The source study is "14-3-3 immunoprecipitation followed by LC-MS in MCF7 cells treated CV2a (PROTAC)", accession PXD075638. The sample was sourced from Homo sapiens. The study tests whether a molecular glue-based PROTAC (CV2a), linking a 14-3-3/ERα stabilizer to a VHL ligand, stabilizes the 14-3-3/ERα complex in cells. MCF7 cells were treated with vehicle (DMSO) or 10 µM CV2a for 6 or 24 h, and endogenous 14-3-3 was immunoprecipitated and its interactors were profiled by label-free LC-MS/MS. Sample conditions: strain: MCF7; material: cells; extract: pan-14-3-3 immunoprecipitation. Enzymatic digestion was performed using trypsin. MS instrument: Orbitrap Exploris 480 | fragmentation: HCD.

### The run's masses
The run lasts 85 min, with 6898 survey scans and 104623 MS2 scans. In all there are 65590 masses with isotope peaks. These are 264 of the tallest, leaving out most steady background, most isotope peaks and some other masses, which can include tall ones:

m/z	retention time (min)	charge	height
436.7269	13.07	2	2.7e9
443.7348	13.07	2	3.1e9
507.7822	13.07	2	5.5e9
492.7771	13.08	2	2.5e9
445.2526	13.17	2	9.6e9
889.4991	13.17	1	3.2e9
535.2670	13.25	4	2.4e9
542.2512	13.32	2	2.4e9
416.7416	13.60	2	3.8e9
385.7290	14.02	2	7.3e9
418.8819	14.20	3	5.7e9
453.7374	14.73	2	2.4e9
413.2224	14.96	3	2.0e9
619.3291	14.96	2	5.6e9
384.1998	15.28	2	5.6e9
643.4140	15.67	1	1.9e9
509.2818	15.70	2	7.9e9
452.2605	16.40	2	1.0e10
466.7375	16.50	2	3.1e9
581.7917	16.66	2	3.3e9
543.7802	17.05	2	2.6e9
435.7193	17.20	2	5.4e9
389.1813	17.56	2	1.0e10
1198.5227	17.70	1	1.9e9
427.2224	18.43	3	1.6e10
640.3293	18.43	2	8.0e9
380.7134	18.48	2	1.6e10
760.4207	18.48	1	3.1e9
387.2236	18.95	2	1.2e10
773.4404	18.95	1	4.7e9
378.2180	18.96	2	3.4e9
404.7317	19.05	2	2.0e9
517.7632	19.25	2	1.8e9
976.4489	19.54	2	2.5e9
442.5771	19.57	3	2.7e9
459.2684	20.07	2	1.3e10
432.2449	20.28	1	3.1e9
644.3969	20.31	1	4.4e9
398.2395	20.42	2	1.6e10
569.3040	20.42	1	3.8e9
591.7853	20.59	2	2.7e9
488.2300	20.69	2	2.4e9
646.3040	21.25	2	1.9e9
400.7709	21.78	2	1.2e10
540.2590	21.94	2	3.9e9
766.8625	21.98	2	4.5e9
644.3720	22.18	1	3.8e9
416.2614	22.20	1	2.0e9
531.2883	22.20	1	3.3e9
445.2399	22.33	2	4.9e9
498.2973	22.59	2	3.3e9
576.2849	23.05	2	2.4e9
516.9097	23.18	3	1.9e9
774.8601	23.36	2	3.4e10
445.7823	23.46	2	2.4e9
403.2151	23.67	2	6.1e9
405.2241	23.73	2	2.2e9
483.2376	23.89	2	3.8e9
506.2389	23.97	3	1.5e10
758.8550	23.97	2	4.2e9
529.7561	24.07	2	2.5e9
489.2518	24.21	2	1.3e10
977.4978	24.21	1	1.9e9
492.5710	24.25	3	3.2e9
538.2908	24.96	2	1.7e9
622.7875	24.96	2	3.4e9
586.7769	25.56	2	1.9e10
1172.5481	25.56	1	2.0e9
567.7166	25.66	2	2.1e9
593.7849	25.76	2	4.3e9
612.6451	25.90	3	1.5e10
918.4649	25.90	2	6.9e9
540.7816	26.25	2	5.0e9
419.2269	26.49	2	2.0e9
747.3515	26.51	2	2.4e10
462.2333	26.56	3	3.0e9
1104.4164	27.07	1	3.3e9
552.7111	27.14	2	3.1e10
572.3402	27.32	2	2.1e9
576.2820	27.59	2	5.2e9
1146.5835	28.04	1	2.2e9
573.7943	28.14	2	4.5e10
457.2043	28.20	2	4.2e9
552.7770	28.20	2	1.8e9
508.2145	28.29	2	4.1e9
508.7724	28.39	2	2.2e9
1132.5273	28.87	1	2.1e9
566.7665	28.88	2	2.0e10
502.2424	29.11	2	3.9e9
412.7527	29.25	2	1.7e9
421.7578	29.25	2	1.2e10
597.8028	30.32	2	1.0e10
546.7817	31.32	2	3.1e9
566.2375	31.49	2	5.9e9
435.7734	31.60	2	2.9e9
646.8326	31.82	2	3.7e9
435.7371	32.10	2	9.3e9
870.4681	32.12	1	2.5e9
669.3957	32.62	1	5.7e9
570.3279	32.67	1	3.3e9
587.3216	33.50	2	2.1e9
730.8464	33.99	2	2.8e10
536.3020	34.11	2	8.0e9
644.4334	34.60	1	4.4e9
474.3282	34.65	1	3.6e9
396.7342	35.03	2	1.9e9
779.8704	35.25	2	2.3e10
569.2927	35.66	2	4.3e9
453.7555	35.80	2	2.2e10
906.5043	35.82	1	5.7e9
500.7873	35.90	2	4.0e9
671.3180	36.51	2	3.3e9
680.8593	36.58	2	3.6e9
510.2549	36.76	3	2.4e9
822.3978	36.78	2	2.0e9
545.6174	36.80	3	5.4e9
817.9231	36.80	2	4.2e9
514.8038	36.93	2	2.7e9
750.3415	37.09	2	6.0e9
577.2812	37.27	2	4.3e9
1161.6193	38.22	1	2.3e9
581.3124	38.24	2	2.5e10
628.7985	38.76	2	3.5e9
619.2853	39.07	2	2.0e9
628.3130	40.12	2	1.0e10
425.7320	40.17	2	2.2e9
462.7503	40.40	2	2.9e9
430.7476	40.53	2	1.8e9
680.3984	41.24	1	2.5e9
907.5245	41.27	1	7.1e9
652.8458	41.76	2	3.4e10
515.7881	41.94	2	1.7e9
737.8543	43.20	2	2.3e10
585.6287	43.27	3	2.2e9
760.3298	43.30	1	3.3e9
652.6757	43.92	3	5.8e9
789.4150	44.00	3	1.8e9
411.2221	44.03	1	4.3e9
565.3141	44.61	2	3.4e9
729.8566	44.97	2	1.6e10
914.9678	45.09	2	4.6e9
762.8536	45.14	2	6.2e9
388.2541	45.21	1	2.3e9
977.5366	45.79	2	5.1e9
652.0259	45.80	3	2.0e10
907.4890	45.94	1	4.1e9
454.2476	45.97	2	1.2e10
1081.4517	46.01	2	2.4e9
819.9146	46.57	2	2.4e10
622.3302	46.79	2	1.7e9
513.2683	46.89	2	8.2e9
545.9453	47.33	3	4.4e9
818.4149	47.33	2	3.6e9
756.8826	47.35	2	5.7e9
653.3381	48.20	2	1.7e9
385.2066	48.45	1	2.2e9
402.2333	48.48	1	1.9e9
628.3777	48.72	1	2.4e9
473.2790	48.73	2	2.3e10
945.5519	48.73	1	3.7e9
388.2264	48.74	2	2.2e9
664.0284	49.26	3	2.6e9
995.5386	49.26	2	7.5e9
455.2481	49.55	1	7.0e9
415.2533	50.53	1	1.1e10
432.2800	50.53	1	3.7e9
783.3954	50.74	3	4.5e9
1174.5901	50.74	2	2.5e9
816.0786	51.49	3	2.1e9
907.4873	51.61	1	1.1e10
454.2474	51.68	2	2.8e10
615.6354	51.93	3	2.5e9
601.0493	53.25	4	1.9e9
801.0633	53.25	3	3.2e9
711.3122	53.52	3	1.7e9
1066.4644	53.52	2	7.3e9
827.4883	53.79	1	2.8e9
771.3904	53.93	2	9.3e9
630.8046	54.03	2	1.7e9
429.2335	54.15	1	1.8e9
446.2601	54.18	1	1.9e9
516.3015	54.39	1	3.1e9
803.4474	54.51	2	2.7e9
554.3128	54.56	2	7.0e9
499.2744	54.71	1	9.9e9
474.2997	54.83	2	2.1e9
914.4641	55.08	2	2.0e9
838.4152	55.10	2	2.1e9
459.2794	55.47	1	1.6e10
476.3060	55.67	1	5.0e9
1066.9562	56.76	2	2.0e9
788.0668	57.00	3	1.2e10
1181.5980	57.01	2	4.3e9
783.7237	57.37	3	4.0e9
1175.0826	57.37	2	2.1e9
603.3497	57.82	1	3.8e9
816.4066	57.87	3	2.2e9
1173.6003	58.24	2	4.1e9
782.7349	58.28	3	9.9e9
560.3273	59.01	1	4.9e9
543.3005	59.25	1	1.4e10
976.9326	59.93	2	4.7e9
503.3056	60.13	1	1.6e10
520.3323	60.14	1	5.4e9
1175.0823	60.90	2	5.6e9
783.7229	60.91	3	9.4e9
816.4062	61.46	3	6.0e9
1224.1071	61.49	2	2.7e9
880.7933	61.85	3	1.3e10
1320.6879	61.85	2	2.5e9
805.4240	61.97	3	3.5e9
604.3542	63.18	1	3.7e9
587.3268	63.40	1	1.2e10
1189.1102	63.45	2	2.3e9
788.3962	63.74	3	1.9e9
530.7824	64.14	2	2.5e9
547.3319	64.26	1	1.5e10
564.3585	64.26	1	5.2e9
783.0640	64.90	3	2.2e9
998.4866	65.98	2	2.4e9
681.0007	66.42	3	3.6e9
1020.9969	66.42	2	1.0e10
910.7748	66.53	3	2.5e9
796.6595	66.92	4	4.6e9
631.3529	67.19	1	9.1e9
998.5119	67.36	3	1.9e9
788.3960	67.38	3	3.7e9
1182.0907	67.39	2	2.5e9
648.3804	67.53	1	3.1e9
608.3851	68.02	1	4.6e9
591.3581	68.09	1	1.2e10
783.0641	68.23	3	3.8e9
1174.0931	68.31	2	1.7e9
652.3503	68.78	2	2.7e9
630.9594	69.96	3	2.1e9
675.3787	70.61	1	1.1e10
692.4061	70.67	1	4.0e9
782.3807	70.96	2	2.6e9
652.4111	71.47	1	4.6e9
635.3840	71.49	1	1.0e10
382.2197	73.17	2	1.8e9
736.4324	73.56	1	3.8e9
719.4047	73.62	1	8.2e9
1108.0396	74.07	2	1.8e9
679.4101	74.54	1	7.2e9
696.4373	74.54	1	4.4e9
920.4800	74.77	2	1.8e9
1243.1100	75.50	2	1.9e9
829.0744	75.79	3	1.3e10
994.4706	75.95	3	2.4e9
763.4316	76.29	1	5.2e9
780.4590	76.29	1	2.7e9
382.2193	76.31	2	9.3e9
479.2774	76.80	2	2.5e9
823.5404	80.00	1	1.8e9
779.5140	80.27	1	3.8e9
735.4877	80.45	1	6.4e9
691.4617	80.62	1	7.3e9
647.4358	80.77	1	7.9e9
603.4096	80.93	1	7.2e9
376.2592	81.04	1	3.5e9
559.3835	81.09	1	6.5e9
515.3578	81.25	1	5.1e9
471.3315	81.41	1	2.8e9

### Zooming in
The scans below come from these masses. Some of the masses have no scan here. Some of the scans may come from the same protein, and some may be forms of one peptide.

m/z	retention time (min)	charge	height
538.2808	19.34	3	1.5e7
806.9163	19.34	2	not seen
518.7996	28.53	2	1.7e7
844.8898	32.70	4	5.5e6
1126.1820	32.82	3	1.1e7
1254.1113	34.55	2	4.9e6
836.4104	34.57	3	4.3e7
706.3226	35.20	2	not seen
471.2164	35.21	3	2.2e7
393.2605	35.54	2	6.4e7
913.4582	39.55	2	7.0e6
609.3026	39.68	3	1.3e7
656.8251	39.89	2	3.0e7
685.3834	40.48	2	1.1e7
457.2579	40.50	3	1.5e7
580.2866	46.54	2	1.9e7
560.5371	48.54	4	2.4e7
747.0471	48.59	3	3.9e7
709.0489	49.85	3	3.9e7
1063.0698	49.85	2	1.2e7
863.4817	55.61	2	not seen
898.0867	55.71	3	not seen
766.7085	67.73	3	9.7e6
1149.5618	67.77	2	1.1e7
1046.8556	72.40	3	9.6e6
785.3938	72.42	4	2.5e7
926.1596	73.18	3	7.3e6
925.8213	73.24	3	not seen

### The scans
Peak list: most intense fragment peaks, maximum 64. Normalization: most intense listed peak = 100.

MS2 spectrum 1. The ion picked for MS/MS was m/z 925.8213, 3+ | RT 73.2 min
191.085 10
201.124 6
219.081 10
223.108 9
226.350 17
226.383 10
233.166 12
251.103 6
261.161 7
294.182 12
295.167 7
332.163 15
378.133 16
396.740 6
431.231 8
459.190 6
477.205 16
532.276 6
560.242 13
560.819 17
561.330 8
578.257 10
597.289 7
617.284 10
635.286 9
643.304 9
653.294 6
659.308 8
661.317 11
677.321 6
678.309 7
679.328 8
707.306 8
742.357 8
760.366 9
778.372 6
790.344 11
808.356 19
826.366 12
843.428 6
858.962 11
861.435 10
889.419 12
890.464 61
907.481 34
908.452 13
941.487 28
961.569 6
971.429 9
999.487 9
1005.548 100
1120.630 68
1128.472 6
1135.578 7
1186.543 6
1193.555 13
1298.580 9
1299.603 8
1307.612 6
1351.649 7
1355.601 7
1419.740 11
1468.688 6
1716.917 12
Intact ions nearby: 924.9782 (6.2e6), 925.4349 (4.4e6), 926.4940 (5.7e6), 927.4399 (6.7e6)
Assignments: 1120.630 -> y9 | 560.819 -> y9(2+) | 1419.740 -> y12 | 1716.917 -> y15 | 858.962 -> y15(2+) | 1005.548 -> y18(2+) | 219.081 -> b2 | 332.163 -> b3 | 653.294 -> b6 | 635.286 -> b6-H2O | 191.085 -> a2 | 294.182 -> int PPV | 597.289 -> int PSLPSD
Peptide: SMLSSFLPPVPSLPSDPPEHFPLRK
How sure: high, 90%
Next best: none close
Protein: Histone deacetylase 7 (HDAC7, Q8WUI4)

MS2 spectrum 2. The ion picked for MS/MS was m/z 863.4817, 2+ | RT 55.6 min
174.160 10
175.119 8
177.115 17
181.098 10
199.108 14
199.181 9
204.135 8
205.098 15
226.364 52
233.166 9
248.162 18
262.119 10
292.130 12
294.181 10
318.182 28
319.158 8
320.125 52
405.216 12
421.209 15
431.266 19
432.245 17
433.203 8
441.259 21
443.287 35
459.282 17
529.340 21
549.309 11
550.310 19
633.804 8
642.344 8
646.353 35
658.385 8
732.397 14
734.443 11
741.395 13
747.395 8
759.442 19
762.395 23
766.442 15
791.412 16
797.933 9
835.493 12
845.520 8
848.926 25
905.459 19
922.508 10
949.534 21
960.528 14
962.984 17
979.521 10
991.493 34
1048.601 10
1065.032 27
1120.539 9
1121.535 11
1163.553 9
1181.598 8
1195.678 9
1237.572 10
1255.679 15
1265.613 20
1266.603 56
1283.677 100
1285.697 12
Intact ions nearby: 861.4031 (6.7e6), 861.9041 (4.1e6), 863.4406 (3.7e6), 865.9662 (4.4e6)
Assignments: 443.287 -> y4 | 766.442 -> y7 | 1285.697 -> y12 | 441.259 -> b4 | 734.443 -> b7 | 432.245 -> b8(2+) | 960.528 -> b9 | 1283.677 -> b12 | 642.344 -> b12(2+) | 741.395 -> b14(2+) | 797.933 -> b15(2+) | 732.397 -> b14-H2O(2+) | 1255.679 -> a12 | 294.181 -> int PPV | 421.209 -> int EPPP
Peptide: VGQRPPVEPPPEPTLL
How sure: moderate, 80%
Next best: none close
Protein: Histone deacetylase 7 (HDAC7, Q8WUI4), if the peptide is right

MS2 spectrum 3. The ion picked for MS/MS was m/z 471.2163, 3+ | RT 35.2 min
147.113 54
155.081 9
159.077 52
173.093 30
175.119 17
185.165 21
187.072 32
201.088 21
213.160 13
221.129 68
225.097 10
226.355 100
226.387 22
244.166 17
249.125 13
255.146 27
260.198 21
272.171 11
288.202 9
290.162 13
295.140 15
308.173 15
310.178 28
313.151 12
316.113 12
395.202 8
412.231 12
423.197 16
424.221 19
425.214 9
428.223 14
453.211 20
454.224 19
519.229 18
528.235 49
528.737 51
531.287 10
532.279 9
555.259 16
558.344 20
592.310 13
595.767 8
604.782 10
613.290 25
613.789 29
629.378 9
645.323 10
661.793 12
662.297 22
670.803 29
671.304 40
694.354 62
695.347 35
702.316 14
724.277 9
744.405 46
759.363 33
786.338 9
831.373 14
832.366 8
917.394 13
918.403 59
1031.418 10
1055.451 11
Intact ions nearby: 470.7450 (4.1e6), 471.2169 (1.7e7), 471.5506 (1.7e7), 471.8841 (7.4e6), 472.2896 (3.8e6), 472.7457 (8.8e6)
Assignments: 147.113 -> y1 | 310.178 -> y2 | 424.221 -> y3 | 555.259 -> y4 | 831.373 -> y6 | 918.403 -> y7 | 1055.451 -> y8 | 528.235 -> y8(2+) | 613.290 -> y10(2+) | 670.803 -> y11(2+) | 187.072 -> b2 | 519.229 -> y8-H2O(2+) | 604.782 -> y10-NH3(2+) | 661.793 -> y11-H2O(2+) | 662.297 -> y11-NH3(2+) | 159.077 -> a2 | 308.173 -> int GLH | 395.202 -> int GLHS | 423.197 -> int DGLH | 528.737 -> y8(2+) 13C | 613.789 -> y10(2+) 13C | 671.304 -> y11(2+) 13C
Peptide: ADGLHSEFMNYK
How sure: very high, 99%
Next best: none close
Protein: Leucine-rich repeat and calponin homology domain-containing protein 1 (LRCH1, Q9Y2L9)

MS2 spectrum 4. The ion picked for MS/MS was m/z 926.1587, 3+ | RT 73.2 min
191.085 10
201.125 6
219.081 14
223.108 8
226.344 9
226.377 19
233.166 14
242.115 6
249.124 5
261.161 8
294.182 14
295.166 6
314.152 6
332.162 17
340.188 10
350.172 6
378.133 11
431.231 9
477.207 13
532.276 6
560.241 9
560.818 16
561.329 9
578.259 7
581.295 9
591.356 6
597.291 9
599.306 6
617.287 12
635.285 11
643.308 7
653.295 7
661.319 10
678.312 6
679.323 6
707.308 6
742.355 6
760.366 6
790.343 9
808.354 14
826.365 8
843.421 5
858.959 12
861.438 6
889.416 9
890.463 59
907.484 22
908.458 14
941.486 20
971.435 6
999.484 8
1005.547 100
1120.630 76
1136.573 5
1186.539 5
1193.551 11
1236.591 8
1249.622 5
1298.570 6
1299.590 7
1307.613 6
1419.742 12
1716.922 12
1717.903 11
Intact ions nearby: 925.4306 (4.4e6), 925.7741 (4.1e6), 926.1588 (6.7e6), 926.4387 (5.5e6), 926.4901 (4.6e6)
Assignments: 1120.630 -> y9 | 560.818 -> y9(2+) | 1419.742 -> y12 | 1716.922 -> y15 | 858.959 -> y15(2+) | 1005.547 -> y18(2+) | 219.081 -> b2 | 332.162 -> b3 | 653.295 -> b6 | 314.152 -> b3-H2O | 635.285 -> b6-H2O | 191.085 -> a2 | 294.182 -> int PPV | 591.356 -> int PPVPSL | 597.291 -> int PSLPSD
Peptide: SMLSSFLPPVPSLPSDPPEHFPLRK via the M+1 peak
How sure: high, 90%
Next best: none close
Protein: Histone deacetylase 7 (HDAC7, Q8WUI4)

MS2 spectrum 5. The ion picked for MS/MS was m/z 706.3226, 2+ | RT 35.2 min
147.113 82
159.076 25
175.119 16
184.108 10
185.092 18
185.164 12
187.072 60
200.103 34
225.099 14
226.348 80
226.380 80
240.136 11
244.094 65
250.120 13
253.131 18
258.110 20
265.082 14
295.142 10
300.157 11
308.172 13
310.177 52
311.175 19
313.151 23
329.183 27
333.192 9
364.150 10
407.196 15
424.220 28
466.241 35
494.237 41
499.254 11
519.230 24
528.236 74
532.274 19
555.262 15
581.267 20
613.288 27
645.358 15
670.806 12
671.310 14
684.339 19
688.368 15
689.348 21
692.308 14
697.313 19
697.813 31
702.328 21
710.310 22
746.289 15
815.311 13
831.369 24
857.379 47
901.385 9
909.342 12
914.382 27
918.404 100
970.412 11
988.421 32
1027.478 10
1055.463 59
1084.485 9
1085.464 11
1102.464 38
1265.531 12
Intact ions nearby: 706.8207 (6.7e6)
Same neutral mass as scan 3, in a different charge state and at about the same time. Recurring here: scan 3's y3, y4, y6, y7, y8, y8(2+), y10(2+) and y11(2+).
Assignments: 147.113 -> y1 | 310.177 -> y2 | 424.220 -> y3 | 555.262 -> y4 | 702.328 -> y5 | 831.369 -> y6 | 918.404 -> y7 | 1055.463 -> y8 | 528.236 -> y8(2+) | 613.288 -> y10(2+) | 670.806 -> y11(2+) | 187.072 -> b2 | 244.094 -> b3 | 494.237 -> b5 | 581.267 -> b6 | 710.310 -> b7 | 857.379 -> b8 | 988.421 -> b9 | 1102.464 -> b10 | 1265.531 -> b11 | 407.196 -> y3-NH3 | 901.385 -> y7-NH3 | 519.230 -> y8-H2O(2+) | 692.308 -> b7-H2O | 970.412 -> b9-H2O | 159.076 -> a2 | 466.241 -> a5 | 697.313 -> p-H2O(2+) | 697.813 -> p-NH3(2+) | 225.099 -> int HS | 308.172 -> int GLH | 364.150 -> int SEF | 671.310 -> y11(2+) 13C
Peptide: ADGLHSEFMNYK
How sure: very high, 99%
Next best: none close
Protein: Leucine-rich repeat and calponin homology domain-containing protein 1 (LRCH1, Q9Y2L9)

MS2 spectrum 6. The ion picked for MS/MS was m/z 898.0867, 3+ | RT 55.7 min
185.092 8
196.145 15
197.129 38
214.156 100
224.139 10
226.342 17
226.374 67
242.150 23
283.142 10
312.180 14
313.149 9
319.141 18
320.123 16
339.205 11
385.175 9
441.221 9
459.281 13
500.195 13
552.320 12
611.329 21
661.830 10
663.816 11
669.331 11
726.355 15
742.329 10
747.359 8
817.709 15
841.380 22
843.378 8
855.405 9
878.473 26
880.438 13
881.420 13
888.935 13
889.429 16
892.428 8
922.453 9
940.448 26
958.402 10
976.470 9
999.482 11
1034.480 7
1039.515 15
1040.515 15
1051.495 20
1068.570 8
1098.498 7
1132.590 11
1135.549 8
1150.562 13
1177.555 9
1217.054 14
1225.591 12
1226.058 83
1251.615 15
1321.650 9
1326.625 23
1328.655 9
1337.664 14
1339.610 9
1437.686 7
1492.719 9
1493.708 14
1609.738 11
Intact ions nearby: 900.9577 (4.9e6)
Assignments: 312.180 -> y2 | 441.221 -> y3 | 611.329 -> y5 | 726.355 -> y6 | 841.380 -> y7 | 940.448 -> y8 | 1039.515 -> y9 | 1225.591 -> y11 | 661.830 -> y12(2+) | 1493.708 -> y15 | 747.359 -> y15(2+) | 855.405 -> y17(2+) | 976.470 -> y19(2+) | 1098.498 -> y21(2+) | 1226.058 -> y24(2+) | 817.709 -> y24(3+) | 242.150 -> b2 | 339.205 -> b3 | 922.453 -> y8-H2O | 1150.562 -> y10-H2O | 1217.054 -> y24-H2O(2+) | 224.139 -> b2-H2O | 214.156 -> a2 | 892.428 -> p-NH3(3+) | 185.092 -> int PS | 385.175 -> int PSAE | 1040.515 -> y9 13C
Peptide: QIPSAEDLETDGGGPGQ(+0.98)VVDDGLEHR
How sure: high, 95%
Next best: none close
Protein: Histone deacetylase 7 (HDAC7, Q8WUI4)

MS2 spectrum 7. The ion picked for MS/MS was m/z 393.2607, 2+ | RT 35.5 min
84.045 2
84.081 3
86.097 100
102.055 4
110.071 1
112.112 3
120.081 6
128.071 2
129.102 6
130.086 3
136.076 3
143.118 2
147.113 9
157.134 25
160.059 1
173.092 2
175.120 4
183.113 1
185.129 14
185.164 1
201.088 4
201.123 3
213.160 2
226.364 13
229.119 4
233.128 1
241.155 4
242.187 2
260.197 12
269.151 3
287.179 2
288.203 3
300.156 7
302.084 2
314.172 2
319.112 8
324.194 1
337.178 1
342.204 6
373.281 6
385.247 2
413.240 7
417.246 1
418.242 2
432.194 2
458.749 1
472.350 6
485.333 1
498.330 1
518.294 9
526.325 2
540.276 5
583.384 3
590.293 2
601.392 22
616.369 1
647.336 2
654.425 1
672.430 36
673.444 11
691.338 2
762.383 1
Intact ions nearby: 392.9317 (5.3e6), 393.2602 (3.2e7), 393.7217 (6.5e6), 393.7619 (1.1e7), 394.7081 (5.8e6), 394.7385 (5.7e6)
Assignments: 147.113 -> y1 | 260.197 -> y2 | 373.281 -> y3 | 472.350 -> y4 | 601.392 -> y5 | 672.430 -> y6 | 185.129 -> b2 | 314.172 -> b3 | 413.240 -> b4 | 526.325 -> b5 | 129.102 -> y1-H2O | 130.086 -> y1-NH3 | 242.187 -> y2-H2O | 583.384 -> y5-H2O | 654.425 -> y6-H2O | 157.134 -> a2 | 385.247 -> a4 | 498.330 -> a5 | 173.092 -> int AE-CO | 185.164 -> int VI-CO | 201.088 -> int AE | 201.123 -> int EV-CO | 213.160 -> int VI | 229.119 -> int EV | 300.156 -> int AEV | 324.194 -> int EVI-H2O | 342.204 -> int EVI | 84.045 -> E-H2O immonium | 84.081 -> K-NH3 immonium | 86.097 -> L/I immonium | 102.055 -> E immonium
Peptide: LAEVILK
How sure: very high, 99%
Next best: none close
Protein: Histone deacetylase 7 (HDAC7, Q8WUI4)

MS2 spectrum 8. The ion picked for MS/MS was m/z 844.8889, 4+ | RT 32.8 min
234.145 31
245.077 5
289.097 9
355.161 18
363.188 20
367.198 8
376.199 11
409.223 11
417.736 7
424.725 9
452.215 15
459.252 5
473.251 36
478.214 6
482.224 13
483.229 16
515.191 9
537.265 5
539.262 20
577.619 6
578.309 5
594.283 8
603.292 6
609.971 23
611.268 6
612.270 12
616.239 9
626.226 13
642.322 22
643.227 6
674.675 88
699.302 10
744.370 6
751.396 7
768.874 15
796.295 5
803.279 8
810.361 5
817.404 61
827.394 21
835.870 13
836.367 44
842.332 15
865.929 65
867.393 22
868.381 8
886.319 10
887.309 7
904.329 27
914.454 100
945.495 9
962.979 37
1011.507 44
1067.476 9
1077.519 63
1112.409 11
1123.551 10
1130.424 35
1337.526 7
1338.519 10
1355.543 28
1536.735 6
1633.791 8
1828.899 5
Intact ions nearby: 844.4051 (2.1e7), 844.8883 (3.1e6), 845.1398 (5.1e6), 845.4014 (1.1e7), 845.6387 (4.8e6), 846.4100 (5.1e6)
Assignments: 537.265 -> y5 | 810.361 -> y8 | 1077.519 -> y11 | 539.262 -> y11(2+) | 603.292 -> y12(2+) | 1536.735 -> y15 | 768.874 -> y15(2+) | 1633.791 -> y16 | 817.404 -> y16(2+) | 865.929 -> y17(2+) | 577.619 -> y17(3+) | 914.454 -> y18(2+) | 609.971 -> y18(3+) | 962.979 -> y19(2+) | 642.322 -> y19(3+) | 1011.507 -> y20(2+) | 674.675 -> y20(3+) | 289.097 -> b2 | 803.279 -> b6 | 904.329 -> b7 | 1130.424 -> b9 | 1355.543 -> b11 | 482.224 -> y10-NH3(2+) | 594.283 -> y12-H2O(2+) | 626.226 -> b5-NH3 | 886.319 -> b7-H2O | 887.309 -> b7-NH3 | 1112.409 -> b9-H2O | 1337.526 -> b11-H2O | 1338.519 -> b11-NH3 | 355.161 -> int PQE | 452.215 -> int PEPQ | 515.191 -> int C(+57.02)PQE | 616.239 -> int PQEC(+57.02)T
Peptide: QC(+57.02)PQEC(+57.02)TPEPQPPPPPPPHQPLGSGESSSTR
How sure: very high, 99%
Next best: none close
Protein: Insulin receptor substrate 1 (IRS1, P35568)

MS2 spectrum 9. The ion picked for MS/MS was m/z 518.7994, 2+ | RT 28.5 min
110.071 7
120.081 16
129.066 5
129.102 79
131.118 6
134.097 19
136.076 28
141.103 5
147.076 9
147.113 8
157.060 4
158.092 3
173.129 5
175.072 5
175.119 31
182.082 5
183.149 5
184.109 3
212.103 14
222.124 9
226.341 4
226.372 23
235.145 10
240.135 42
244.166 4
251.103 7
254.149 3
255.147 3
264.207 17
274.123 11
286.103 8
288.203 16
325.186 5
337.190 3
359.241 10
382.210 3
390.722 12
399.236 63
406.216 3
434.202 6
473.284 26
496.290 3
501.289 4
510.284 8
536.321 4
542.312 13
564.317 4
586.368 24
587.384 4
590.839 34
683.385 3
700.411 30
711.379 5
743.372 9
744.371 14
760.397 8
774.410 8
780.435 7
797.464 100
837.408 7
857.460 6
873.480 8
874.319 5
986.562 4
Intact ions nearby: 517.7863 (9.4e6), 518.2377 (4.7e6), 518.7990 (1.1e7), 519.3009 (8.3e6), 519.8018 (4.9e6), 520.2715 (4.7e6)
Assignments: 175.119 -> y1 | 288.203 -> y2 | 359.241 -> y3 | 473.284 -> y4 | 586.368 -> y5 | 700.411 -> y6 | 797.464 -> y7 | 399.236 -> y7(2+) | 240.135 -> b2 | 337.190 -> b3 | 564.317 -> b5 | 158.092 -> y1-NH3 | 683.385 -> y6-NH3 | 780.435 -> y7-NH3 | 390.722 -> y7-NH3(2+) | 222.124 -> b2-H2O | 434.202 -> b4-NH3 | 536.321 -> a5 | 510.284 -> p-NH3(2+) | 184.109 -> int PN-CO | 212.103 -> int PN | 325.186 -> int PNL
Peptide: (-17.03)-QKPNLNAIR
How sure: very high, 99%
Next best: none close
Protein: Histone deacetylase 7 (HDAC7, Q8WUI4)

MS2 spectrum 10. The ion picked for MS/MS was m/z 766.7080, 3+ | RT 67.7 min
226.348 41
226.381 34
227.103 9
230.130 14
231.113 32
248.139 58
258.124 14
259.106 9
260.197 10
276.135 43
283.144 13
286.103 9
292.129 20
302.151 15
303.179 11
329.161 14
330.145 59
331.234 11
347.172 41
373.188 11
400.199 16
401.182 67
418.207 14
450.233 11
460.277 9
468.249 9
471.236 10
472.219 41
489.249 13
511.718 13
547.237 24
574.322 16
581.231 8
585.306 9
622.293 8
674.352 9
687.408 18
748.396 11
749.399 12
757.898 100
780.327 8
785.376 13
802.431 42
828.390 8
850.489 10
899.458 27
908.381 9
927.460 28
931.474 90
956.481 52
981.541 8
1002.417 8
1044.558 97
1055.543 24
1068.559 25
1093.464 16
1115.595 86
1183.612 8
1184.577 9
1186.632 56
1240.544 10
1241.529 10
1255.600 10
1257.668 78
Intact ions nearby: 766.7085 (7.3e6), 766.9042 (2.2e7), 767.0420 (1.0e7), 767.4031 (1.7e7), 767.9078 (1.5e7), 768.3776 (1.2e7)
Assignments: 674.352 -> y5 | 899.458 -> y7 | 450.233 -> y7(2+) | 956.481 -> y8 | 1055.543 -> y9 | 1183.612 -> y10 | 1002.417 -> b9 | 329.161 -> y5-NH3(2+) | 785.376 -> y6-NH3
Peptide: LSMDTPMPELQVGPQEQELR
How sure: high, 90%
Next best: none close
Protein: Histone deacetylase 7 (HDAC7, Q8WUI4)
Apparently also in the isolation window: QFAAALEDLNEAIK, 2+, precursor 766.91. Ions: 260.197 -> y2 | 276.135 -> b2 | 331.234 -> y3 | 347.172 -> b3 | 418.207 -> b4 | 460.277 -> y4 | 489.249 -> b5 | 574.322 -> y5 | 687.408 -> y6 | 802.431 -> y7 | 931.474 -> y8 | 1044.558 -> y9 | 1115.595 -> y10 | 1186.632 -> y11 | 1257.668 -> y12

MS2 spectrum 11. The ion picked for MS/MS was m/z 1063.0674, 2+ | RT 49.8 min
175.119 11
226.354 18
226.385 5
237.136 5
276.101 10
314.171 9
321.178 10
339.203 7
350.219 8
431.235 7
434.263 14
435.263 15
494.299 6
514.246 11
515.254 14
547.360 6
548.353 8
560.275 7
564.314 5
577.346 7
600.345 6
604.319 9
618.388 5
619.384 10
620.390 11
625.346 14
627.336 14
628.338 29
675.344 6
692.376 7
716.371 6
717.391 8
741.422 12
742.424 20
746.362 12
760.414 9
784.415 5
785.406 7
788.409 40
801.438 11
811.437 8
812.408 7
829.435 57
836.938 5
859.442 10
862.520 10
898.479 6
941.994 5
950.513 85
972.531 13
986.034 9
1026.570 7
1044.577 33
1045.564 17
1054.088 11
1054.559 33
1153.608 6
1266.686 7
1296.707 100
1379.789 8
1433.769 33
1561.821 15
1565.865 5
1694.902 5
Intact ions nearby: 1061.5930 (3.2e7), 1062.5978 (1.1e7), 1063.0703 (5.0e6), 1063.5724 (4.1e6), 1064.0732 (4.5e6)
Assignments: 175.119 -> y1 | 431.235 -> y3 | 560.275 -> y4 | 746.362 -> y5 | 859.442 -> y6 | 972.531 -> y7 | 1296.707 -> y10 | 1433.769 -> y11 | 717.391 -> y11(2+) | 1561.821 -> y12 | 950.513 -> y15(2+) | 986.034 -> y16(2+) | 564.314 -> b6 | 692.376 -> b7 | 829.435 -> b8 | 1054.559 -> b10 | 1153.608 -> b11 | 1266.686 -> b12 | 1379.789 -> b13 | 1565.865 -> b14 | 1694.902 -> b15 | 836.938 -> y13-NH3(2+) | 941.994 -> y15-NH3(2+) | 675.344 -> b7-NH3 | 811.437 -> b8-H2O | 812.408 -> b8-NH3 | 625.346 -> b12-NH3(2+) | 801.438 -> a8 | 339.203 -> int PLQ | 604.319 -> int PLQQH
Peptide: GPAPLQQHPQVLLWEQQR
How sure: very high, 99%
Next best: none close
Protein: Histone deacetylase 7 (HDAC7, Q8WUI4)

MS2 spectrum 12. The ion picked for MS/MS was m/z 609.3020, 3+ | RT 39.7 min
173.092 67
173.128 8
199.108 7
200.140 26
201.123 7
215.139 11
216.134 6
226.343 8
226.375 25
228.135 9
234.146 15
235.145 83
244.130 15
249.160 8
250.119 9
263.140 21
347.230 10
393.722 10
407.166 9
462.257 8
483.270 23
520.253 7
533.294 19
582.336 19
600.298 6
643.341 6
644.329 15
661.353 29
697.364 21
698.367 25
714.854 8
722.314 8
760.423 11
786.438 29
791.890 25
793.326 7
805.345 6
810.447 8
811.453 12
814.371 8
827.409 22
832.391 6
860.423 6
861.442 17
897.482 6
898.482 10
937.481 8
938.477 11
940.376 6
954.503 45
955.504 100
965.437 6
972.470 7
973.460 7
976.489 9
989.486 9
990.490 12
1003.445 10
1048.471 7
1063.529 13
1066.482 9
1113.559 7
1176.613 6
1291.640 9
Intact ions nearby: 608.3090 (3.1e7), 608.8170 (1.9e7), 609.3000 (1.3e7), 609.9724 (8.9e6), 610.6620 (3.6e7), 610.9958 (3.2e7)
Assignments: 234.146 -> y2 | 347.230 -> y3 | 462.257 -> y4 | 533.294 -> y5 | 661.353 -> y6 | 760.423 -> y7 | 976.489 -> y9 | 1063.529 -> y10 | 1176.613 -> y11 | 1291.640 -> y12 | 714.854 -> y13(2+) | 791.890 -> y15(2+) | 827.409 -> y16(2+) | 173.092 -> b2 | 244.130 -> b3 | 965.437 -> b10 | 1066.482 -> b11 | 643.341 -> y6-H2O | 644.329 -> y6-NH3 | 832.391 -> b9-H2O | 1048.471 -> b11-H2O | 216.134 -> a3 | 407.166 -> int PGHD | 520.253 -> int PGHDL
Peptide: TAAPGHDLSDTVQADLSK
How sure: very high, 99%
Next best: none close
Protein: Leucine-rich repeat and calponin homology domain-containing protein 1 (LRCH1, Q9Y2L9)

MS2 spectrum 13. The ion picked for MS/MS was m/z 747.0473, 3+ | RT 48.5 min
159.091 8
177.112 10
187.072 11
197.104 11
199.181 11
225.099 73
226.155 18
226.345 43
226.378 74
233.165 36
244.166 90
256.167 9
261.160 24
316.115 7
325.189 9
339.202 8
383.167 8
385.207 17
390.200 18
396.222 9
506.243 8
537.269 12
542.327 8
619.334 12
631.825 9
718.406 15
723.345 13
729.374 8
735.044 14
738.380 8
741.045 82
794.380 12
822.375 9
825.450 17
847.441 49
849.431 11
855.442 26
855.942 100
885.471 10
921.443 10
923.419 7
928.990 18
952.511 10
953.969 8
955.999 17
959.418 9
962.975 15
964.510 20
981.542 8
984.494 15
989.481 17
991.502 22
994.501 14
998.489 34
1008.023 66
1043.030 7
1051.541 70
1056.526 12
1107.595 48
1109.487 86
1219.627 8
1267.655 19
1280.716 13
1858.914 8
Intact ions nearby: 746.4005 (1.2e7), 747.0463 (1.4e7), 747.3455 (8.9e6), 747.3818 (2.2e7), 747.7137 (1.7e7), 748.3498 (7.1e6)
Assignments: 244.166 -> y2 | 542.327 -> y6 | 825.450 -> y9 | 981.542 -> y10 | 1280.716 -> y12 | 885.471 -> y16(2+) | 928.990 -> y17(2+) | 964.510 -> y18(2+) | 1008.023 -> y19(2+) | 1051.541 -> y20(2+) | 225.099 -> b2 | 383.167 -> b4 | 959.418 -> b9 | 962.975 -> b18(2+) | 998.489 -> b19(2+) | 226.155 -> y2-H2O | 955.999 -> y18-NH3(2+) | 1043.030 -> y20-NH3(2+) | 953.969 -> b18-H2O(2+) | 989.481 -> b19-H2O(2+) | 197.104 -> a2 | 741.045 -> p-H2O(3+) | 187.072 -> int GE | 159.091 -> W immonium
Peptide: HSSASFENVWLRPGELGGAPK
How sure: very high, 99%
Next best: none close
Protein: Insulin receptor substrate 1 (IRS1, P35568)

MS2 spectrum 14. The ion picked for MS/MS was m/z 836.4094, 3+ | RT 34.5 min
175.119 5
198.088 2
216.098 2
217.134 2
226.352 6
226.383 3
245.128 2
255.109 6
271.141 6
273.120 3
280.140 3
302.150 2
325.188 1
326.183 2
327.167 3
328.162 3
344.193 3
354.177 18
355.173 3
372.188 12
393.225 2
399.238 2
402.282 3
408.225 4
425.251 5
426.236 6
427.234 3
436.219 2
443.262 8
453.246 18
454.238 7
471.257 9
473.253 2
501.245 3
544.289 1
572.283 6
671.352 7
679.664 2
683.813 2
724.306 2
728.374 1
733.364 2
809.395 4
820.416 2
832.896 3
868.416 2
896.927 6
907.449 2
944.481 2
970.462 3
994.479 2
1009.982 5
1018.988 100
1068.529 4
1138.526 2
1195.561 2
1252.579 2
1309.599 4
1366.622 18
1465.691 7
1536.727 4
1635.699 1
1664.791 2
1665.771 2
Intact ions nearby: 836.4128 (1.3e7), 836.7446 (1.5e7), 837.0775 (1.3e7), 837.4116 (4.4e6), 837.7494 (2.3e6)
Assignments: 175.119 -> y1 | 402.282 -> y3 | 820.416 -> y7 | 907.449 -> y8 | 994.479 -> y9 | 1138.526 -> y11 | 1195.561 -> y12 | 1252.579 -> y13 | 1309.599 -> y14 | 1366.622 -> y15 | 683.813 -> y15(2+) | 1465.691 -> y16 | 1536.727 -> y17 | 1664.791 -> y19 | 832.896 -> y19(2+) | 868.416 -> y20(2+) | 896.927 -> y21(2+) | 970.462 -> y22(2+) | 1018.988 -> y23(2+) | 1068.529 -> y24(2+) | 271.141 -> b3 | 372.188 -> b4 | 471.257 -> b5 | 1009.982 -> y23-H2O(2+) | 354.177 -> b4-H2O | 453.246 -> b5-H2O | 344.193 -> a4 | 443.262 -> a5 | 198.088 -> int NT-H2O | 216.098 -> int NT | 217.134 -> int PF-CO | 245.128 -> int PF | 255.109 -> int GNT-H2O | 273.120 -> int GNT | 302.150 -> int PFG | 501.245 -> int PFGAGA
Peptide: VGNTVPFGAGAAVGGGGGSSSSSEDVKR
How sure: very high, 99%
Next best: none close
Protein: Insulin receptor substrate 1 (IRS1, P35568)

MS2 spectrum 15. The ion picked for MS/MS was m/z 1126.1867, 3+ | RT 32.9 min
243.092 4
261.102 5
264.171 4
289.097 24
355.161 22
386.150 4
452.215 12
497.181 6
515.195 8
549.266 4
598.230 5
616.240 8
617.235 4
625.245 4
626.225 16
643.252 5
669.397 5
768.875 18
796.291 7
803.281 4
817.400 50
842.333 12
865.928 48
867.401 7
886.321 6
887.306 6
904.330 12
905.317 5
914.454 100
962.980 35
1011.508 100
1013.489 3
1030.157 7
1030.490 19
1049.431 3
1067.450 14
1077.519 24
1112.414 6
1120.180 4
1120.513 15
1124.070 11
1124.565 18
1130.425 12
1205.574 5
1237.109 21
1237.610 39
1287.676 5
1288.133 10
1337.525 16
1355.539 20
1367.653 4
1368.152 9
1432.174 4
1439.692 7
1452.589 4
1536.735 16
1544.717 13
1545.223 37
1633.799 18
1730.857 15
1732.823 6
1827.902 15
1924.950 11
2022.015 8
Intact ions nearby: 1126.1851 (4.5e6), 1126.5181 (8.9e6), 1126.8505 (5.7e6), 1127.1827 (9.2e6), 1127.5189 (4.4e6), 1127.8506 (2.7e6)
Same neutral mass as scan 8, in a different charge state and at about the same time. The peaks in common include scan 8's y15, y15(2+), y16, y16(2+), y17(2+), y18(2+), y19(2+) and y20(2+).
Assignments: 1077.519 -> y11 | 1205.574 -> y12 | 1439.692 -> y14 | 1536.735 -> y15 | 768.875 -> y15(2+) | 1633.799 -> y16 | 817.400 -> y16(2+) | 1730.857 -> y17 | 865.928 -> y17(2+) | 1827.902 -> y18 | 914.454 -> y18(2+) | 1924.950 -> y19 | 962.980 -> y19(2+) | 2022.015 -> y20 | 1011.508 -> y20(2+) | 1124.070 -> y22(2+) | 1237.109 -> y24(2+) | 1367.653 -> y26(2+) | 1432.174 -> y27(2+) | 1544.717 -> y29(2+) | 1030.157 -> y29(3+) | 289.097 -> b2 | 386.150 -> b3 | 643.252 -> b5 | 803.281 -> b6 | 904.330 -> b7 | 1130.425 -> b9 | 1355.539 -> b11 | 1452.589 -> b12 | 497.181 -> b4-NH3 | 625.245 -> b5-H2O | 626.225 -> b5-NH3 | 886.321 -> b7-H2O | 887.306 -> b7-NH3 | 1112.414 -> b9-H2O | 1337.525 -> b11-H2O | 261.102 -> a2 | 1120.180 -> p-H2O(3+) | 1120.513 -> p-NH3(3+) | 355.161 -> int PQE | 452.215 -> int PEPQ | 515.195 -> int C(+57.02)PQE | 549.266 -> int PEPQP | 616.240 -> int PQEC(+57.02)T | 1030.490 -> y29(3+) 13C | 1124.565 -> y22(2+) 13C | 1237.610 -> y24(2+) 13C | 1368.152 -> y26(2+) 13C | 1545.223 -> y29(2+) 13C
Peptide: QC(+57.02)PQEC(+57.02)TPEPQPPPPPPPHQPLGSGESSSTR
How sure: very high, 99%
Next best: none close
Protein: Insulin receptor substrate 1 (IRS1, P35568)

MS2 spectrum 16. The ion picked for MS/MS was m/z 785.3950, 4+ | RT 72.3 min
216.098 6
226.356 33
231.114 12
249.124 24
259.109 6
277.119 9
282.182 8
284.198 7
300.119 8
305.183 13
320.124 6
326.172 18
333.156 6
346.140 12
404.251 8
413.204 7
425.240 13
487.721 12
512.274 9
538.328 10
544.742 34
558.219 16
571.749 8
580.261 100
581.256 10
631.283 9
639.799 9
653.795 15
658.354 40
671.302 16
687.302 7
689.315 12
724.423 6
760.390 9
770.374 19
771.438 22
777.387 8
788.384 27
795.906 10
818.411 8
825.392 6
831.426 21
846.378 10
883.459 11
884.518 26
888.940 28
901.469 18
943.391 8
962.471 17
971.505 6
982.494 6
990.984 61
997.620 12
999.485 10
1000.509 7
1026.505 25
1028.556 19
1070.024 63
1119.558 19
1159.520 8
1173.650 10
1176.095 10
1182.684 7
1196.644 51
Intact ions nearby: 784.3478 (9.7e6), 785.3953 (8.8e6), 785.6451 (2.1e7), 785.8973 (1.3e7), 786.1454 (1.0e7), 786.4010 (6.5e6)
Assignments: 305.183 -> y3 | 404.251 -> y4 | 818.411 -> y8 | 1028.556 -> y10 | 1196.644 -> y12 | 760.390 -> y15(2+) | 795.906 -> y16(2+) | 831.426 -> y17(2+) | 888.940 -> y18(2+) | 962.471 -> y19(2+) | 990.984 -> y20(2+) | 1026.505 -> y21(2+) | 1070.024 -> y22(2+) | 1119.558 -> y23(2+) | 1176.095 -> y24(2+) | 277.119 -> b2 | 689.315 -> b6 | 788.384 -> b7 | 901.469 -> b8 | 658.354 -> y13-H2O(2+) | 259.109 -> b2-H2O | 346.140 -> b3-H2O | 558.219 -> b5-H2O | 671.302 -> b6-H2O | 770.374 -> b7-H2O | 883.459 -> b8-H2O | 249.124 -> a2 | 216.098 -> int SAG | 282.182 -> int APL | 300.119 -> int SPD | 320.124 -> int GFD | 326.172 -> int PDL | 413.204 -> int SPDL | 425.240 -> int PDLV | 538.328 -> int PDLVL
Peptide: EFSPDLVLVSAGFDAAEGHPAPLGGYHVSAK
How sure: very high, 99%
Next best: none close
Protein: Histone deacetylase 7 (HDAC7, Q8WUI4)

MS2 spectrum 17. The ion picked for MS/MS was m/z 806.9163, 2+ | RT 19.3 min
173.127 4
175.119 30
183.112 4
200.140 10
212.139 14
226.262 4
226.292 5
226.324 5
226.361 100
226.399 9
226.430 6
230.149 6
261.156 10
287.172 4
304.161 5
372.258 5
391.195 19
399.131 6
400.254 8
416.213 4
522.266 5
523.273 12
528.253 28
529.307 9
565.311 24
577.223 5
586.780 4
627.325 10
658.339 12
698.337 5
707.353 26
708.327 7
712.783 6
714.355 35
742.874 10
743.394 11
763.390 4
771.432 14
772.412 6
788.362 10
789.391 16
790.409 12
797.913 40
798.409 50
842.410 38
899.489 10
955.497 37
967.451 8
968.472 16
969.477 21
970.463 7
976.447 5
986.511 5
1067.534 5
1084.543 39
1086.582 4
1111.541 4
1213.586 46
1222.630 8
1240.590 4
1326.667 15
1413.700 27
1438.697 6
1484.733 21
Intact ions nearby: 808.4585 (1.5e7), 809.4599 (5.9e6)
Assignments: 175.119 -> y1 | 304.161 -> y2 | 391.195 -> y3 | 528.253 -> y4 | 627.325 -> y5 | 714.355 -> y6 | 842.410 -> y7 | 955.497 -> y8 | 1084.543 -> y9 | 1213.586 -> y10 | 1326.667 -> y11 | 1413.700 -> y12 | 707.353 -> y12(2+) | 1484.733 -> y13 | 742.874 -> y13(2+) | 200.140 -> b2 | 287.172 -> b3 | 400.254 -> b4 | 529.307 -> b5 | 658.339 -> b6 | 771.432 -> b7 | 899.489 -> b8 | 986.511 -> b9 | 1222.630 -> b11 | 183.112 -> b2-NH3 | 969.477 -> b9-NH3 | 372.258 -> a4 | 797.913 -> p-H2O(2+) | 798.409 -> p-NH3(2+)
Peptide: KASLEELQSVHSER
How sure: very high, 99%
Next best: none close
Protein: Histone deacetylase 7 (HDAC7, Q8WUI4)

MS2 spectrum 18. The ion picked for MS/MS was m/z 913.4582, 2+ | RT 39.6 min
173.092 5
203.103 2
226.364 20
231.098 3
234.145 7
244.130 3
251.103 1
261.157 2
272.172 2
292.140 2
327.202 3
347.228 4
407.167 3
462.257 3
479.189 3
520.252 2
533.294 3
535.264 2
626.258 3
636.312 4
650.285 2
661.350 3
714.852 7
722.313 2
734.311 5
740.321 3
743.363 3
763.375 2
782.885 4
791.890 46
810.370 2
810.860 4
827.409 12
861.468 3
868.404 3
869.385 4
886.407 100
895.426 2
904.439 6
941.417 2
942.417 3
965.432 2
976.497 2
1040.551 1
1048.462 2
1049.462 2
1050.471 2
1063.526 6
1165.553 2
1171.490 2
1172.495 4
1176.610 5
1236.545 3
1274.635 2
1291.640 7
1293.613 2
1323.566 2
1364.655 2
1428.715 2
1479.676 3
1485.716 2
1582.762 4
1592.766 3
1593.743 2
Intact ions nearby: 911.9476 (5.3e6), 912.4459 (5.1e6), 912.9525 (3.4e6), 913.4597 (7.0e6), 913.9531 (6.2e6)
Same neutral mass as scan 12, at another charge and at about the same time. Recurring here: that scan's y6, y9, y10, y11, y12, y13(2+), y15(2+) and y16(2+).
Assignments: 234.145 -> y2 | 347.228 -> y3 | 462.257 -> y4 | 533.294 -> y5 | 661.350 -> y6 | 861.468 -> y8 | 976.497 -> y9 | 1063.526 -> y10 | 1176.610 -> y11 | 1291.640 -> y12 | 1428.715 -> y13 | 714.852 -> y13(2+) | 1485.716 -> y14 | 743.363 -> y14(2+) | 1582.762 -> y15 | 791.890 -> y15(2+) | 827.409 -> y16(2+) | 173.092 -> b2 | 244.130 -> b3 | 535.264 -> b6 | 650.285 -> b7 | 763.375 -> b8 | 965.432 -> b10 | 1165.553 -> b12 | 1293.613 -> b13 | 1364.655 -> b14 | 1479.676 -> b15 | 1592.766 -> b16 | 782.885 -> y15-H2O(2+) | 1048.462 -> b11-H2O | 904.439 -> p-H2O(2+) | 292.140 -> int PGH | 407.167 -> int PGHD | 520.252 -> int PGHDL | 1049.462 -> b11-H2O 13C | 1050.471 -> b11-H2O 13C2
Peptide: TAAPGHDLSDTVQADLSK
How sure: high, 90%
Next best: none close
Protein: Leucine-rich repeat and calponin homology domain-containing protein 1 (LRCH1, Q9Y2L9)

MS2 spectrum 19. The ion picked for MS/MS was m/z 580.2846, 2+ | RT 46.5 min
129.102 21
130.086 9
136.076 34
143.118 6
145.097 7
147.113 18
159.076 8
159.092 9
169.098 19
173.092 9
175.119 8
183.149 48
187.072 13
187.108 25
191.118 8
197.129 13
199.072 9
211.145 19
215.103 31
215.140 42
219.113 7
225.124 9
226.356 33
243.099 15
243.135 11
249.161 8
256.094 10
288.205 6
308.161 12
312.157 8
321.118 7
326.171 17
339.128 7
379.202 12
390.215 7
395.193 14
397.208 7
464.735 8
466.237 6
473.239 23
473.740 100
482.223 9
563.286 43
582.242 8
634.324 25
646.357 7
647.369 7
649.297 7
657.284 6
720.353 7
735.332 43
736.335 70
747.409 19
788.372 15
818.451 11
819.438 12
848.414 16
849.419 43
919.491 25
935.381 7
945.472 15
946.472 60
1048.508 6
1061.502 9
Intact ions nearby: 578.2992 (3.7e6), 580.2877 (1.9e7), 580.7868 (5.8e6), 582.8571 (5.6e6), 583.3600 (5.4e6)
Assignments: 147.113 -> y1 | 390.215 -> y3 | 735.332 -> y6 | 848.414 -> y7 | 945.472 -> y8 | 473.239 -> y8(2+) | 215.103 -> b2 | 312.157 -> b3 | 129.102 -> y1-H2O | 130.086 -> y1-NH3 | 187.108 -> a2 | 159.092 -> W immonium
Peptide: VDPLSEEGWK
How sure: very high, 99%
Next best: none close
Protein: Histone deacetylase 7 (HDAC7, Q8WUI4)

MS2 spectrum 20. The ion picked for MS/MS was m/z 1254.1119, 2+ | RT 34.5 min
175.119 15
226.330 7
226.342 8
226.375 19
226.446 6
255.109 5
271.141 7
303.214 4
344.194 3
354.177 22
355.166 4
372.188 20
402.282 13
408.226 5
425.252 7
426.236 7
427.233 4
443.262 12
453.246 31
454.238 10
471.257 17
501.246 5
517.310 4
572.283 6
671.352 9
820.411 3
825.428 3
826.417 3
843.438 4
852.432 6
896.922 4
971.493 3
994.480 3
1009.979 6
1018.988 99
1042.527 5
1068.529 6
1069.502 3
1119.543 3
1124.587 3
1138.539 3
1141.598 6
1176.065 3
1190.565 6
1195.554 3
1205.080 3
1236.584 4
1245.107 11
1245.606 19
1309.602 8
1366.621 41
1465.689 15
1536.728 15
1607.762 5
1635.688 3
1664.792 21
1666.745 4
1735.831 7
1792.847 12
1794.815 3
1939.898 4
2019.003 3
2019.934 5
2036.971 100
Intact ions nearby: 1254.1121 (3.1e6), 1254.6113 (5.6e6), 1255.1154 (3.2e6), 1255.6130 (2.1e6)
The same neutral mass as scan 14, in a different charge state and at about the same time. The peaks in common include that scan's y14, y15, y16, y17, y19, y21(2+), y23(2+) and y24(2+).
Assignments: 175.119 -> y1 | 303.214 -> y2 | 402.282 -> y3 | 517.310 -> y4 | 820.411 -> y7 | 994.480 -> y9 | 1138.539 -> y11 | 1195.554 -> y12 | 1309.602 -> y14 | 1366.621 -> y15 | 1465.689 -> y16 | 1536.728 -> y17 | 1607.762 -> y18 | 1664.792 -> y19 | 1735.831 -> y20 | 1792.847 -> y21 | 896.922 -> y21(2+) | 1939.898 -> y22 | 2036.971 -> y23 | 1018.988 -> y23(2+) | 1068.529 -> y24(2+) | 1176.065 -> y26(2+) | 271.141 -> b3 | 372.188 -> b4 | 471.257 -> b5 | 843.438 -> b9 | 971.493 -> b11 | 1042.527 -> b12 | 1141.598 -> b13 | 2019.934 -> y23-NH3 | 1009.979 -> y23-H2O(2+) | 354.177 -> b4-H2O | 355.166 -> b4-NH3 | 453.246 -> b5-H2O | 825.428 -> b9-H2O | 826.417 -> b9-NH3 | 1124.587 -> b13-NH3 | 344.194 -> a4 | 443.262 -> a5 | 1245.107 -> p-H2O(2+) | 1245.606 -> p-NH3(2+) | 501.246 -> int PFGAGA
Peptide: VGNTVPFGAGAAVGGGGGSSSSSEDVKR
How sure: very high, 99%
Next best: none close
Protein: Insulin receptor substrate 1 (IRS1, P35568)

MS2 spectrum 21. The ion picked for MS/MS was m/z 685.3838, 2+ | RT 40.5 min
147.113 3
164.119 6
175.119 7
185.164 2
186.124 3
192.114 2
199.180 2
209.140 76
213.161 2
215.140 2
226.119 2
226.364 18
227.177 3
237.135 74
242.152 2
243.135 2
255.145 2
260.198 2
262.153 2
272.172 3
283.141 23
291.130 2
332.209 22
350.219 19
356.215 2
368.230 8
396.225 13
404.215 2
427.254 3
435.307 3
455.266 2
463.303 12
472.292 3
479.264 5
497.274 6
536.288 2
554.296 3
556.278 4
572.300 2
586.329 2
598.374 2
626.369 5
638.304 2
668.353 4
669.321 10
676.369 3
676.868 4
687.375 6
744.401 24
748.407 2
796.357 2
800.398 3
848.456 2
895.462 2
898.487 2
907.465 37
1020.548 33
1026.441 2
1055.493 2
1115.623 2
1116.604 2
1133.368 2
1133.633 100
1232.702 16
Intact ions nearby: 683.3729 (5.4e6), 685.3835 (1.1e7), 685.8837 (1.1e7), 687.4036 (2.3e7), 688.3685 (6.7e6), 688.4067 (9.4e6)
Assignments: 175.119 -> y1 | 262.153 -> y2 | 472.292 -> y4 | 586.329 -> y5 | 687.375 -> y6 | 744.401 -> y7 | 907.465 -> y8 | 1020.548 -> y9 | 1133.633 -> y10 | 1232.702 -> y11 | 237.135 -> b2 | 350.219 -> b3 | 463.303 -> b4 | 626.369 -> b5 | 898.487 -> b8 | 455.266 -> y4-NH3 | 1115.623 -> y10-H2O | 1116.604 -> y10-NH3 | 332.209 -> b3-H2O | 209.140 -> a2 | 435.307 -> a4 | 598.374 -> a5 | 676.868 -> p-NH3(2+) | 185.164 -> int VL-CO | 199.180 -> int LL-CO | 213.161 -> int VL | 227.177 -> int LL
Peptide: HVLLYGTNPLSR
How sure: very high, 99%
Next best: none close
Protein: Histone deacetylase 7 (HDAC7, Q8WUI4)

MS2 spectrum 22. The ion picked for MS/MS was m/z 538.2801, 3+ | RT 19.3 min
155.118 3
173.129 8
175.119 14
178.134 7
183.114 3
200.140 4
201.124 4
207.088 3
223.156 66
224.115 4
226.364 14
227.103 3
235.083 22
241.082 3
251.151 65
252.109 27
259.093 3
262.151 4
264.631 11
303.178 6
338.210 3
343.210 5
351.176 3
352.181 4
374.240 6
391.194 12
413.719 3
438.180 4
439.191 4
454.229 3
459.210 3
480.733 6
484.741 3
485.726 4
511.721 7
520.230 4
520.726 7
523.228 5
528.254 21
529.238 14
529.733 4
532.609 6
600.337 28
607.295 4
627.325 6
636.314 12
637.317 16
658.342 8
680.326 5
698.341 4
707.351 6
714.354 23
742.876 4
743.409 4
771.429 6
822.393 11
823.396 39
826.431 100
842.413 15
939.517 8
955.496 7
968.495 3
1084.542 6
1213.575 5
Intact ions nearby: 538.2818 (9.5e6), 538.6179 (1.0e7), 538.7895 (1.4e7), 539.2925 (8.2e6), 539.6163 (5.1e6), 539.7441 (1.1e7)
The same neutral mass as scan 17, in a different charge state and at about the same time. Recurring here: scan 17's y5, y6, y7, y8, y9, y10, y12(2+) and y13(2+).
Assignments: 175.119 -> y1 | 391.194 -> y3 | 528.254 -> y4 | 264.631 -> y4(2+) | 627.325 -> y5 | 714.354 -> y6 | 842.413 -> y7 | 955.496 -> y8 | 1084.542 -> y9 | 1213.575 -> y10 | 607.295 -> y10(2+) | 707.351 -> y12(2+) | 742.876 -> y13(2+) | 200.140 -> b2 | 658.342 -> b6 | 771.429 -> b7 | 183.114 -> b2-NH3 | 532.609 -> p-NH3(3+) | 459.210 -> int SLEE
Peptide: KASLEELQSVHSER
How sure: very high, 99%
Next best: none close
Protein: Histone deacetylase 7 (HDAC7, Q8WUI4)
Apparently also in the isolation window: HLPEPEGGLK, 2+, precursor 538.79. Ions: 251.151 -> b2 | 374.240 -> y4 | 600.337 -> y6 | 826.431 -> y8 | 939.517 -> y9

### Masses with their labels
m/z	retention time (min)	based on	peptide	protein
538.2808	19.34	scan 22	KASLEELQSVHSER	HDAC7
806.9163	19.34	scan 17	KASLEELQSVHSER	HDAC7
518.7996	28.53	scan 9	(-17.03)-QKPNLNAIR	HDAC7
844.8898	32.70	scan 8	QC(+57.02)PQEC(+57.02)TPEPQPPPPPPPHQPLGSGESSSTR	IRS1
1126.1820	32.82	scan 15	QC(+57.02)PQEC(+57.02)TPEPQPPPPPPPHQPLGSGESSSTR	IRS1
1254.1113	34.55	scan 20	VGNTVPFGAGAAVGGGGGSSSSSEDVKR	IRS1
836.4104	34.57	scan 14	VGNTVPFGAGAAVGGGGGSSSSSEDVKR	IRS1
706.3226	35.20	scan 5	ADGLHSEFMNYK	LRCH1
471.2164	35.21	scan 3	ADGLHSEFMNYK	LRCH1
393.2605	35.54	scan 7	LAEVILK	HDAC7
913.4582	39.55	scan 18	TAAPGHDLSDTVQADLSK	LRCH1
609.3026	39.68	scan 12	TAAPGHDLSDTVQADLSK	LRCH1
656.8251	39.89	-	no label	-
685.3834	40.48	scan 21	HVLLYGTNPLSR	HDAC7
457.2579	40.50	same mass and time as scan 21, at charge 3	HVLLYGTNPLSR	HDAC7
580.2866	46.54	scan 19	VDPLSEEGWK	HDAC7
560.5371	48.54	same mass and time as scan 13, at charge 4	HSSASFENVWLRPGELGGAPK	IRS1
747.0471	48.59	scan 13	HSSASFENVWLRPGELGGAPK	IRS1
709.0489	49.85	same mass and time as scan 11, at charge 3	GPAPLQQHPQVLLWEQQR	HDAC7
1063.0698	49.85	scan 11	GPAPLQQHPQVLLWEQQR	HDAC7
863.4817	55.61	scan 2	VGQRPPVEPPPEPTLL (uncertain)	HDAC7, if the peptide is right
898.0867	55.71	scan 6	QIPSAEDLETDGGGPGQ(+0.98)VVDDGLEHR	HDAC7
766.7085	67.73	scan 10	LSMDTPMPELQVGPQEQELR	HDAC7
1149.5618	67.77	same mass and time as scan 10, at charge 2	LSMDTPMPELQVGPQEQELR	HDAC7
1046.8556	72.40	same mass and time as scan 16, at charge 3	EFSPDLVLVSAGFDAAEGHPAPLGGYHVSAK	HDAC7
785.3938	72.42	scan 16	EFSPDLVLVSAGFDAAEGHPAPLGGYHVSAK	HDAC7
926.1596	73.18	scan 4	SMLSSFLPPVPSLPSDPPEHFPLRK via the M+1 peak	HDAC7
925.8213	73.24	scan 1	SMLSSFLPPVPSLPSDPPEHFPLRK	HDAC7

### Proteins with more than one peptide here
- Scans 1, 4, 6, 7, 9, 10, 11, 16, 17, 19, 21 and 22: 10 peptides of Histone deacetylase 7 (HDAC7, Q8WUI4). These scans cover residues 48-67, 89-95, 128-152, 402-427, 438-455, 571-596, 788-818 and 864-882 of its 952 residues. Scan 2 may belong here too.
- Scans 3, 5, 12 and 18: 2 peptides of Leucine-rich repeat and calponin homology domain-containing protein 1 (LRCH1, Q9Y2L9). These scans cover residues 89-106 and 404-415 of its 728 residues.
- Scans 8, 13, 14, 15 and 20: 3 peptides of Insulin receptor substrate 1 (IRS1, P35568). These scans cover residues 1113-1161 and 1190-1220 of its 1242 residues.